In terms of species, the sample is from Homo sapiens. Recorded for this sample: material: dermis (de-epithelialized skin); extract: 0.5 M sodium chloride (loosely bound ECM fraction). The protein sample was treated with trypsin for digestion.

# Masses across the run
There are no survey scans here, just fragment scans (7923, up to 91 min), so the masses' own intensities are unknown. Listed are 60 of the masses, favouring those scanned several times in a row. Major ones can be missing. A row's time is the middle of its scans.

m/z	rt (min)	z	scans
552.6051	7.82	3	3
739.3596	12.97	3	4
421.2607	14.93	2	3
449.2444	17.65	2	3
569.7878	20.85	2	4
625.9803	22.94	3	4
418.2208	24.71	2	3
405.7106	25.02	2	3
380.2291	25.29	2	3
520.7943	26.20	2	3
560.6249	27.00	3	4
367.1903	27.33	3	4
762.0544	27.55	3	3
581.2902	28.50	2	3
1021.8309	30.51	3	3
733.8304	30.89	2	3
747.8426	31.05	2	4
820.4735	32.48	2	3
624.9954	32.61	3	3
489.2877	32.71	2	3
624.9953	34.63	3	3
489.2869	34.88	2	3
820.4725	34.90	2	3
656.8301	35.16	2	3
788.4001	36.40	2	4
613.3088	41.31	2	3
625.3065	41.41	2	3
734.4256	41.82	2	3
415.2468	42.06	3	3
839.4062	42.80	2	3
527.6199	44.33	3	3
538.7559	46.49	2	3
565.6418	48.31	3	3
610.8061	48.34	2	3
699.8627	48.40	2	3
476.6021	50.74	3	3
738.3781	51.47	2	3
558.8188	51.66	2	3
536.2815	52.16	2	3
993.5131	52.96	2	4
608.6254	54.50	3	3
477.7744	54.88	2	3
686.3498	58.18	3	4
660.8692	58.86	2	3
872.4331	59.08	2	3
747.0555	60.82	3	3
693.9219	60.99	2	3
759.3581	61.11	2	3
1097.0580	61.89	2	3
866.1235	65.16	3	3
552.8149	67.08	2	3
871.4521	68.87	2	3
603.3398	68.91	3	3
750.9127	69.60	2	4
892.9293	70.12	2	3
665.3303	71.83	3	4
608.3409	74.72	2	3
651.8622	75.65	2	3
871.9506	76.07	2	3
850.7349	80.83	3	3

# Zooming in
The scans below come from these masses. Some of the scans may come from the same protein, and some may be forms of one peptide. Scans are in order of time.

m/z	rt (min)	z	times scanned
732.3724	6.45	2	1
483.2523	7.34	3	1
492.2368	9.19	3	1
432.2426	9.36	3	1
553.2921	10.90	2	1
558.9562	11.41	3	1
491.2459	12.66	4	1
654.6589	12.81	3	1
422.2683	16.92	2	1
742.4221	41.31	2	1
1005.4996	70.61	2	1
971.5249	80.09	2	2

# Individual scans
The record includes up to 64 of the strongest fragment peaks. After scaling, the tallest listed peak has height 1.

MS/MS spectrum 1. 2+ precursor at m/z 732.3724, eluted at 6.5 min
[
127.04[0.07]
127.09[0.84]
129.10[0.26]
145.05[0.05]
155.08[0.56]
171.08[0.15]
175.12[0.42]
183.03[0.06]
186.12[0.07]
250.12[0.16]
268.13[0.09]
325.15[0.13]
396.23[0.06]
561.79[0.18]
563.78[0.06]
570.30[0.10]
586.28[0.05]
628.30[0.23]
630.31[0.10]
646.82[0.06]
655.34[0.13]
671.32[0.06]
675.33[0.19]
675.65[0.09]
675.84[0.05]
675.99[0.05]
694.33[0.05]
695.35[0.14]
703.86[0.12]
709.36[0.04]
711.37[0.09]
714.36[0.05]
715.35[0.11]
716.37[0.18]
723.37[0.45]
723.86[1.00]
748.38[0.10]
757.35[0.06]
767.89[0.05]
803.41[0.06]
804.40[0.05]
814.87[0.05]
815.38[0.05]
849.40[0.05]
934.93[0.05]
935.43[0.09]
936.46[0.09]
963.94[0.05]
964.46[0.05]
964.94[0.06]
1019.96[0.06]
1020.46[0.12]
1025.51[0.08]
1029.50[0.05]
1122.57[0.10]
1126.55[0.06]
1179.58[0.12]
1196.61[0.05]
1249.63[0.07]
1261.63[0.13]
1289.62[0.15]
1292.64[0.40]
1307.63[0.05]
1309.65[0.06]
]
Annotation: 127.09 -> a2, 155.08 -> b2, 171.08 -> P(+15.99)G internal, 175.12 -> y1, 250.12 -> b3-H2O, 268.13 -> b3, 325.15 -> b4, 561.79 -> y11-NH3²⁺, 570.30 -> y11²⁺, 646.82 -> y13-NH3²⁺, 655.34 -> y13²⁺, 695.35 -> y14-NH3²⁺, 703.86 -> y14²⁺, 716.37 -> y7, 723.37 -> p-H2O²⁺, 723.86 -> p-NH3²⁺, 748.38 -> b8, 1025.51 -> y10-NH3, 1122.57 -> y11-NH3, 1179.58 -> y12-NH3, 1196.61 -> y12, 1261.63 -> a14, 1289.62 -> b14, 1292.64 -> y13-NH3, 1309.65 -> y13
Candidate: GPP(+15.99)GPP(+15.99)GRP(+15.99)GNSGIR [tentative]
Source protein: Collagen alpha-1(XII) chain (COL12A1, Q99715), if the peptide is right

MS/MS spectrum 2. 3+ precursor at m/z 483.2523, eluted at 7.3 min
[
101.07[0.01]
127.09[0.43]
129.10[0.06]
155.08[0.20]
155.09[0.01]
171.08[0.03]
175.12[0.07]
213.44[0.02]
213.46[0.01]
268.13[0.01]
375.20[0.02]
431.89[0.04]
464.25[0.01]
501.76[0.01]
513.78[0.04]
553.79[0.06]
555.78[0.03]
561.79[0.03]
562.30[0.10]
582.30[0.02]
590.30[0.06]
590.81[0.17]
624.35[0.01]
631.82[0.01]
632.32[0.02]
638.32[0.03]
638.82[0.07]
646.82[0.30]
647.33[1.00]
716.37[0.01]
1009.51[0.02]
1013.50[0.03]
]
Annotation: 127.09 -> a2, 155.08 -> b2, 171.08 -> P(+15.99)G internal, 175.12 -> y1, 268.13 -> b3, 431.89 -> y13³⁺, 464.25 -> y14³⁺, 513.78 -> y10²⁺, 553.79 -> y11-NH3²⁺, 562.30 -> y11²⁺, 582.30 -> y12-NH3²⁺, 590.81 -> y12²⁺, 638.82 -> y13-NH3²⁺, 647.33 -> y13²⁺, 716.37 -> y7, 1009.51 -> y10-NH3
Candidate: GPP(+15.99)GPPGRP(+15.99)GNSGIR [doubtful]
Source protein: Collagen alpha-1(XII) chain (COL12A1, Q99715), if the peptide is right

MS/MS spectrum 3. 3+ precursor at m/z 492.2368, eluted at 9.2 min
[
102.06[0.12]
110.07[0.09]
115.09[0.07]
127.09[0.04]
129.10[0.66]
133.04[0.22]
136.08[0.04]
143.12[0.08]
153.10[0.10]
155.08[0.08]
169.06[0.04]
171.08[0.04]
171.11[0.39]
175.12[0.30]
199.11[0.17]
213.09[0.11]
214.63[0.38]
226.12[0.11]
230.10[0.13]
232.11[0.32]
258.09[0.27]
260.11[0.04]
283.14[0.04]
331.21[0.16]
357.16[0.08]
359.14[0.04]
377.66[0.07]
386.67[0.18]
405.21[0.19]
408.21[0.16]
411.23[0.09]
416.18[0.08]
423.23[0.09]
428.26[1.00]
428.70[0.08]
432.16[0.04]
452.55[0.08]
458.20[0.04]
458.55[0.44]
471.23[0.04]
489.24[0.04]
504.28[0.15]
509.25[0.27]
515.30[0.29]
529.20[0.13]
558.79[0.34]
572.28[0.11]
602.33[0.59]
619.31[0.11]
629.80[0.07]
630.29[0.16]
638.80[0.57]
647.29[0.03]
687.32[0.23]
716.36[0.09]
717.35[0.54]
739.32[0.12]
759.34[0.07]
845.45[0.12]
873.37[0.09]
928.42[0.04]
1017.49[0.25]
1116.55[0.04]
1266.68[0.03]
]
Annotation: 127.09 -> PG-CO internal, 133.04 -> C(cam) immonium, 155.08 -> PG internal, 171.11 -> a2, 175.12 -> y1, 199.11 -> b2, 214.63 -> y4²⁺, 230.10 -> PC(+57.02)-CO internal, 232.11 -> C(+57.02)V-CO internal, 258.09 -> PC(+57.02) internal, 260.11 -> C(+57.02)V internal, 331.21 -> y3, 357.16 -> PC(+57.02)V internal, 359.14 -> b3, 411.23 -> y4-NH3, 416.18 -> GDKD internal, 423.23 -> y8²⁺, 428.26 -> y4, 432.16 -> C(+57.02)VGD internal, 458.20 -> b4, 458.55 -> y13³⁺, 509.25 -> y10²⁺, 515.30 -> y5, 558.79 -> y11²⁺, 602.33 -> y6, 629.80 -> y12-H2O²⁺, 630.29 -> y12-NH3²⁺, 638.80 -> y12²⁺, 687.32 -> y13²⁺, 717.35 -> y7, 845.45 -> y8, 873.37 -> b8, 1017.49 -> y10, 1116.55 -> y11
Candidate: TPC(+57.02)VGDKDSSPGVR [confident]
Source protein: Aggrecan core protein (ACAN, P16112)

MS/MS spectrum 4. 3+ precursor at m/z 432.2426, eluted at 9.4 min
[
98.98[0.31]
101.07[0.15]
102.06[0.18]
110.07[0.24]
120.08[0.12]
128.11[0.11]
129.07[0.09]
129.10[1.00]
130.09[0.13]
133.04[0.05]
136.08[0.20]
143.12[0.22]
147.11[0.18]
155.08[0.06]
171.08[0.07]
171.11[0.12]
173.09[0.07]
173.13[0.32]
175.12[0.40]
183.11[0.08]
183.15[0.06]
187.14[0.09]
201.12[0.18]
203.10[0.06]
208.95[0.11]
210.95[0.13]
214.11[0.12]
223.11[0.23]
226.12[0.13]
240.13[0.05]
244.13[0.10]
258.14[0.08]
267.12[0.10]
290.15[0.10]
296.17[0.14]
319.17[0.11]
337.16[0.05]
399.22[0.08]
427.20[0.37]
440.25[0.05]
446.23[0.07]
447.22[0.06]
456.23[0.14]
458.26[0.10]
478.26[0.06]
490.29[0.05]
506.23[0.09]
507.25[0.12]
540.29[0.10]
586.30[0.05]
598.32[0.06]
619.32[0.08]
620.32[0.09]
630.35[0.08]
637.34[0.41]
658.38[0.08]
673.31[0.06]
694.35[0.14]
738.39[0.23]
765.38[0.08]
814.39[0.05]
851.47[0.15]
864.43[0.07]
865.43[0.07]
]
Annotation: 110.07 -> H immonium, 173.13 -> a2, 175.12 -> y1, 183.11 -> b2-H2O, 201.12 -> b2, 214.11 -> y3²⁺, 290.15 -> y2, 319.17 -> y5²⁺, 399.22 -> y10³⁺, 427.20 -> y3, 458.26 -> TDKL internal, 490.29 -> y8²⁺, 540.29 -> y4, 598.32 -> y10²⁺, 619.32 -> y5-H2O, 620.32 -> y5-NH3, 637.34 -> y5, 658.38 -> b6, 738.39 -> y6, 851.47 -> y7
Candidate: VTDKLTPIHDR [confident]
Source protein: Proteasome subunit beta type-6 (PSMB6, P28072)

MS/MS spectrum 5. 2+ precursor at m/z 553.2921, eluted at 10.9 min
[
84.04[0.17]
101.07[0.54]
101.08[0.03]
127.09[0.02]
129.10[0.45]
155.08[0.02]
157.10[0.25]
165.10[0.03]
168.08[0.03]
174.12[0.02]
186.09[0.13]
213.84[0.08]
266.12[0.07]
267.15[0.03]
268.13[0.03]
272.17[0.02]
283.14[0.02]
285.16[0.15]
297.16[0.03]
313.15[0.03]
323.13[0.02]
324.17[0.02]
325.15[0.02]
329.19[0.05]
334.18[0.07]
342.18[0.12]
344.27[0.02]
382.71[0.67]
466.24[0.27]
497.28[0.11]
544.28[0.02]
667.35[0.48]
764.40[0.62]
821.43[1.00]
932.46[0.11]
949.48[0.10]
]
Annotation: 84.04 -> E-H2O immonium, 101.07 -> Q immonium, 129.10 -> a2, 157.10 -> b2, 267.15 -> b3-H2O, 268.13 -> b3-NH3, 285.16 -> b3, 466.24 -> y7-H2O²⁺, 544.28 -> p-H2O²⁺, 821.43 -> y6, 932.46 -> y7-NH3, 949.48 -> y7
Candidate: GVQWM(+15.99)ELVK [leaning]
Source protein: Sodium-dependent phosphate transporter 2 (SLC20A2, Q08357), if the peptide is right

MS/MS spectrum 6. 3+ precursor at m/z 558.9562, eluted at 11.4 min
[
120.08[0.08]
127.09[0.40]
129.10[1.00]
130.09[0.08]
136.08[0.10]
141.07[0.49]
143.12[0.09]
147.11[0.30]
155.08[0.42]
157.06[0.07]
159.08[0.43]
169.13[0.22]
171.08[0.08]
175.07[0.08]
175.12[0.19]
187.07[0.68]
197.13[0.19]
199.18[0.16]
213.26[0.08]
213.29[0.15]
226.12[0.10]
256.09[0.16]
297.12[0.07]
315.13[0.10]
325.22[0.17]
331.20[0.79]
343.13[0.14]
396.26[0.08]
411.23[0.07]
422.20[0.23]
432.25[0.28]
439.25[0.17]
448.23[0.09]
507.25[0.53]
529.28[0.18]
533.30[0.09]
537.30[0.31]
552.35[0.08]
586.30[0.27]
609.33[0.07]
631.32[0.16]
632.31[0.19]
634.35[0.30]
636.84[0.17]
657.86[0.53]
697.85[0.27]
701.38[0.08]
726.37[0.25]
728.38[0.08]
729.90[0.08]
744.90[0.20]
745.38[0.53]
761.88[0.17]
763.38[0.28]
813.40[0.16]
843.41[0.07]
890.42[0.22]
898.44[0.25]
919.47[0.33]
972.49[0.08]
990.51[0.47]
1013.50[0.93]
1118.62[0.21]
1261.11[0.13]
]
Annotation: 129.10 -> y1-H2O, 130.09 -> y1-NH3, 147.11 -> y1, 157.06 -> SS-H2O internal, 159.08 -> a2, 169.13 -> PV-CO internal, 175.07 -> SS internal, 187.07 -> b2, 197.13 -> PV internal, 256.09 -> b3-H2O, 325.22 -> PVK internal, 331.20 -> y3, 343.13 -> b4-H2O, 396.26 -> PVKA internal, 432.25 -> y4, 448.23 -> b10-NH3²⁺, 533.30 -> y5, 552.35 -> PVKAGV internal, 609.33 -> y12²⁺, 634.35 -> y6, 657.86 -> y13²⁺, 701.38 -> y14²⁺, 744.90 -> y15²⁺, 745.38 -> y7-H2O, 763.38 -> y7, 813.40 -> b9, 919.47 -> y9, 972.49 -> y10-H2O, 990.51 -> y10, 1118.62 -> y11
Candidate: ADSSPVKAGVETTTPSK [confident]
Source protein: Immunoglobulin lambda constant 2 (IGLC2, P0DOY2) (or a close relative)

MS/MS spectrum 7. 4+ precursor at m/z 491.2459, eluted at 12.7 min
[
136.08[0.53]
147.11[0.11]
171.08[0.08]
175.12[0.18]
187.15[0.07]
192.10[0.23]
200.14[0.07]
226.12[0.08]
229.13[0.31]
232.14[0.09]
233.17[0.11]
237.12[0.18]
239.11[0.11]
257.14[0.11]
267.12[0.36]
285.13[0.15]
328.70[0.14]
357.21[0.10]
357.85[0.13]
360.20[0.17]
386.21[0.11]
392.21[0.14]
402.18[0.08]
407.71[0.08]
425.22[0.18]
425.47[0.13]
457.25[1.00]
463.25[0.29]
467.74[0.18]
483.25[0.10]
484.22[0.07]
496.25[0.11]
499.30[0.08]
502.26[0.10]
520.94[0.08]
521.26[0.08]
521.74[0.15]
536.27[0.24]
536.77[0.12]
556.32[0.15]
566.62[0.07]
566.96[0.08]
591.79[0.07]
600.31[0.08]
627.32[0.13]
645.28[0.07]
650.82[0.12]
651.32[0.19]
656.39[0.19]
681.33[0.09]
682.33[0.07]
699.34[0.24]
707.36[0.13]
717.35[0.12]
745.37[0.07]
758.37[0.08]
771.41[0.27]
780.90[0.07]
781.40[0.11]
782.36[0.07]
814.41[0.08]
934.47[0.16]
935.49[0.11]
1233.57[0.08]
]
Annotation: 136.08 -> Y immonium, 175.12 -> y1, 200.14 -> AK internal, 226.12 -> PQ internal, 229.13 -> y4²⁺, 232.14 -> y2, 237.12 -> a2, 239.11 -> TH internal, 257.14 -> HF-CO internal, 285.13 -> HF internal, 328.70 -> y6²⁺, 357.85 -> y9³⁺, 360.20 -> y3, 386.21 -> y7²⁺, 402.18 -> b3, 425.22 -> y14⁴⁺, 425.47 -> y14⁴⁺ M+1, 457.25 -> y4, 467.74 -> y8²⁺, 520.94 -> y13³⁺, 536.27 -> y9²⁺, 566.62 -> y14³⁺, 566.96 -> y14³⁺ M+1, 591.79 -> y10-NH3²⁺, 600.31 -> y15³⁺, 645.28 -> b10-NH3²⁺, 650.82 -> y11²⁺, 651.32 -> y11²⁺ M+1, 656.39 -> y6, 707.36 -> y12²⁺, 745.37 -> b6-H2O, 771.41 -> y7, 780.90 -> y13²⁺, 781.40 -> y13²⁺ M+1, 934.47 -> y8
Candidate: YTHFLTQHYDAKPQGR [confident]
Source protein: Angiogenin (ANG, P03950)

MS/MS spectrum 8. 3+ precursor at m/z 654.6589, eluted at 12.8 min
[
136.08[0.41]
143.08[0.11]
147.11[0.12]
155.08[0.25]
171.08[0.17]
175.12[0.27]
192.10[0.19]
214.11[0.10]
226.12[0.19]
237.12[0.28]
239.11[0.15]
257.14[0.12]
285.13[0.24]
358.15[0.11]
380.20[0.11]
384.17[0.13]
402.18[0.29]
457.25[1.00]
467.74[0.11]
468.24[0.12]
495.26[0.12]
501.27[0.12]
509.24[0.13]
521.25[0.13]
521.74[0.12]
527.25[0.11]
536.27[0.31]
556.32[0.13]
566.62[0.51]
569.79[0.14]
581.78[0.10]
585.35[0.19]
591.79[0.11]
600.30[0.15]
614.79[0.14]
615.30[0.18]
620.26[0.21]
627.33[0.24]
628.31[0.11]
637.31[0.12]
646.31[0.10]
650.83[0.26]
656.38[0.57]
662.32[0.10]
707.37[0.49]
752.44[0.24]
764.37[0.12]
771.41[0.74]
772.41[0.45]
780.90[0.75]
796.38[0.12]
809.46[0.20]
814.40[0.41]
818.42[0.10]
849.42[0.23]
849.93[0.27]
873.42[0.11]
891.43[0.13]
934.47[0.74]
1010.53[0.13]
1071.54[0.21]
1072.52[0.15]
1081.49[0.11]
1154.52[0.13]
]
The same neutral mass as scan 7, at another charge and at about the same time. Recurring here: scan 7's y7, y8, y8²⁺, y9²⁺, y11²⁺, y12²⁺, y13²⁺ and y14³⁺.
Annotation: 136.08 -> Y immonium, 175.12 -> y1, 226.12 -> PQ internal, 237.12 -> a2, 239.11 -> TH internal, 257.14 -> HF-CO internal, 285.13 -> HF internal, 384.17 -> b3-H2O, 402.18 -> b3, 457.25 -> y4, 467.74 -> y8²⁺, 468.24 -> y8²⁺ M+1, 536.27 -> y9²⁺, 566.62 -> y14³⁺, 585.35 -> y5, 591.79 -> y10-NH3²⁺, 600.30 -> y10²⁺, 650.83 -> y11²⁺, 656.38 -> y6, 662.32 -> b5, 707.37 -> y12²⁺, 771.41 -> y7, 780.90 -> y13²⁺, 849.42 -> y14²⁺, 849.93 -> y14²⁺ M+1, 873.42 -> b7-H2O, 891.43 -> b7, 934.47 -> y8, 1071.54 -> y9
Candidate: YTHFLTQHYDAKPQGR [confident]
Source protein: Angiogenin (ANG, P03950)

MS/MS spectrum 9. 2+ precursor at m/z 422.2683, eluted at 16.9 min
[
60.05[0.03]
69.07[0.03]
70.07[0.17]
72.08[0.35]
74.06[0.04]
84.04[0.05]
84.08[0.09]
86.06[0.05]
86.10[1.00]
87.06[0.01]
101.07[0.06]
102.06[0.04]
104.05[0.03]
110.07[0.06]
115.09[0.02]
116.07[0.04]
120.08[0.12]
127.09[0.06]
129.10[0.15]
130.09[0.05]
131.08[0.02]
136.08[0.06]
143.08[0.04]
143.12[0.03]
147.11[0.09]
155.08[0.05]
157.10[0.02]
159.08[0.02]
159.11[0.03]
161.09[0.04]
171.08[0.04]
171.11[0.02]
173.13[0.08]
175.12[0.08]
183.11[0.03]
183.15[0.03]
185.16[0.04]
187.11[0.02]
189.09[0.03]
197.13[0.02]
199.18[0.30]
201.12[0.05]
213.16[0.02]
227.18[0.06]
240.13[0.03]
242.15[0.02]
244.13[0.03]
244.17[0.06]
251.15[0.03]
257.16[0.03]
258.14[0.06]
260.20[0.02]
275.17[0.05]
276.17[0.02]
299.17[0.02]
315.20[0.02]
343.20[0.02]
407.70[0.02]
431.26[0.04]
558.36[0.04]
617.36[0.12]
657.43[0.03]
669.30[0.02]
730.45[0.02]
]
Annotation: 60.05 -> S immonium, 72.08 -> V immonium, 84.04 -> Q-NH3 immonium, 84.08 -> K-NH3 immonium, 86.10 -> L/I immonium, 101.07 -> Q immonium, 129.10 -> y1-H2O, 130.09 -> y1-NH3, 147.11 -> y1, 157.10 -> VG internal, 159.11 -> SV-CO internal, 173.13 -> IS-CO internal, 183.11 -> IS-H2O internal, 187.11 -> SV internal, 199.18 -> a2, 201.12 -> IS internal, 227.18 -> b2, 244.13 -> SVG internal, 257.16 -> y2-H2O, 258.14 -> y2-NH3, 275.17 -> y2, 343.20 -> SVGV internal, 431.26 -> y4, 617.36 -> y6, 730.45 -> y7
Candidate: IISVGVQK [confident]
Source protein: Collagen alpha-6(VI) chain (COL6A6, A6NMZ7) (or a close relative)

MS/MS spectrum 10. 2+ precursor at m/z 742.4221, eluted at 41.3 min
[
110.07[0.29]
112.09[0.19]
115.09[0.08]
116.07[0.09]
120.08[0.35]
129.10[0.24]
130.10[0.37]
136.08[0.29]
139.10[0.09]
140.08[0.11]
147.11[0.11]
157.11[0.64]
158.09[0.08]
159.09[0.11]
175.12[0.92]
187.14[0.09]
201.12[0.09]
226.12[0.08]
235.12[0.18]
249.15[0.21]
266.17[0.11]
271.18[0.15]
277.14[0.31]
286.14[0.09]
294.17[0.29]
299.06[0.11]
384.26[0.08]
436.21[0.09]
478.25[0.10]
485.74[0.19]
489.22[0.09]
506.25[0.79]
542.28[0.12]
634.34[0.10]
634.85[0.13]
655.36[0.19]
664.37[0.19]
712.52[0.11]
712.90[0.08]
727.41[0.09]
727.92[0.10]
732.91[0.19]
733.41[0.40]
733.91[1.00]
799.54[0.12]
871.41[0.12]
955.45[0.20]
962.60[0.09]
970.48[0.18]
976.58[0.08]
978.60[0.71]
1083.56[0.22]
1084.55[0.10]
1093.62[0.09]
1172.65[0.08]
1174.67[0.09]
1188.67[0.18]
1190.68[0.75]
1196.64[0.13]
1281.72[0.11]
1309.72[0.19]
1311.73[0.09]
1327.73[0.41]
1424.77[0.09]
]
Annotation: nothing assigned
Candidate: none found

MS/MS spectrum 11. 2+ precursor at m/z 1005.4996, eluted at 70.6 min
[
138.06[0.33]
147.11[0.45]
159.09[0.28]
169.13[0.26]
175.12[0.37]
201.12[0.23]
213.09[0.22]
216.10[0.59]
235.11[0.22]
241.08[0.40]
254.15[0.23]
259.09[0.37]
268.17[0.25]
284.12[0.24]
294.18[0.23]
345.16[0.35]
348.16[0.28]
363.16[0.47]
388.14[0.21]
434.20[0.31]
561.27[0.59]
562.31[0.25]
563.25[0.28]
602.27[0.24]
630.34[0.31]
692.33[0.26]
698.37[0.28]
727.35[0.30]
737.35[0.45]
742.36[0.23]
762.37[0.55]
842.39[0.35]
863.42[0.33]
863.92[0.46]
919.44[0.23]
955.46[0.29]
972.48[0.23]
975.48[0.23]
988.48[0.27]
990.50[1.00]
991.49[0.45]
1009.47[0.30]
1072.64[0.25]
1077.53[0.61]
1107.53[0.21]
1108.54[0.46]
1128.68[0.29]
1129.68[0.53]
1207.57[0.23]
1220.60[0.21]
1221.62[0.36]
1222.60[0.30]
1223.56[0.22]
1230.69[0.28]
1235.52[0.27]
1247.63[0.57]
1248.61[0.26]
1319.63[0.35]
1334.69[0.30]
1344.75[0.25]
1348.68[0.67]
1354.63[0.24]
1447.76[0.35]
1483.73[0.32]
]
Annotation: nothing assigned
Candidate: unidentified

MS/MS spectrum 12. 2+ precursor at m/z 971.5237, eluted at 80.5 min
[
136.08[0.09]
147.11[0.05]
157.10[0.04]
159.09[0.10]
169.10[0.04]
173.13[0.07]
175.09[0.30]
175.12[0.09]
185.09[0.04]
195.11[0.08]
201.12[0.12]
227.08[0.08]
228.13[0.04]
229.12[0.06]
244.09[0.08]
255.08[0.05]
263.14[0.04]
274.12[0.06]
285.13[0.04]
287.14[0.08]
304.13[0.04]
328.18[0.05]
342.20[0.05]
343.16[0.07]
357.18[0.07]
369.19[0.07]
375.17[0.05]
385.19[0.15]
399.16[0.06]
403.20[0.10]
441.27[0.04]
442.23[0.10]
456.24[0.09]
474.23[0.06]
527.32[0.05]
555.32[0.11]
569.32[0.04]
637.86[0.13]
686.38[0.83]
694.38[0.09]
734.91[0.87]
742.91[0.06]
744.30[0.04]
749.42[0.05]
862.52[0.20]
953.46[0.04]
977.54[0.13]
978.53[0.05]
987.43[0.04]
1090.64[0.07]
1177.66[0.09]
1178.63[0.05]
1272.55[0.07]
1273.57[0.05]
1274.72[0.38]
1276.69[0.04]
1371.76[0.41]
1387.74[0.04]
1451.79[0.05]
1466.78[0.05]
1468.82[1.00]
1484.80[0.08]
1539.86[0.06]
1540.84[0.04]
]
Annotation: 157.10 -> PS-CO internal, 159.09 -> W immonium, 169.10 -> AP internal, 173.13 -> a2, 175.12 -> y1, 185.09 -> PS internal, 195.11 -> PP internal, 201.12 -> b2, 229.12 -> ID internal, 274.12 -> W(+15.99)A internal, 304.13 -> TW(+15.99) internal, 342.20 -> IDL internal, 375.17 -> TW(+15.99)A internal, 385.19 -> b3-H2O, 403.20 -> b3, 474.23 -> b4, 637.86 -> y11²⁺, 686.38 -> y12²⁺, 734.91 -> y13²⁺, 749.42 -> y6, 862.52 -> y7, 977.54 -> y8, 1090.64 -> y9, 1177.66 -> y10, 1274.72 -> y11, 1371.76 -> y12, 1451.79 -> y13-NH3, 1468.82 -> y13, 1539.86 -> y14
Candidate: VTW(+15.99)APPPSIDLTNFLVR [fairly confident]
Source protein: Fibronectin (FN1, P02751)

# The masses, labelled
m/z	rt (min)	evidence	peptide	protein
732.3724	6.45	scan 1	GPP(+15.99)GPP(+15.99)GRP(+15.99)GNSGIR (only a guess)	COL12A1, if the peptide is right
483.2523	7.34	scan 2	GPP(+15.99)GPPGRP(+15.99)GNSGIR (only a guess)	COL12A1, if the peptide is right
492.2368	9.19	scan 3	TPC(+57.02)VGDKDSSPGVR	ACAN
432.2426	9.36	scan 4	VTDKLTPIHDR	PSMB6
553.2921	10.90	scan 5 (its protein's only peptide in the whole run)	GVQWM(+15.99)ELVK (uncertain)	SLC20A2, if the peptide is right (rests on one peptide)
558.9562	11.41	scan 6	ADSSPVKAGVETTTPSK	IGLC2 (or a close relative)
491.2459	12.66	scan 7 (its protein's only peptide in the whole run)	YTHFLTQHYDAKPQGR	ANG (rests on one peptide)
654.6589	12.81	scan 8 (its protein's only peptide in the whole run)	YTHFLTQHYDAKPQGR	ANG (rests on one peptide)
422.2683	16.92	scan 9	IISVGVQK	COL6A6 (or a close relative)
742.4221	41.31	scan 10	unknown	-
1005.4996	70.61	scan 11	unknown	-
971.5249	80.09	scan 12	VTW(+15.99)APPPSIDLTNFLVR	FN1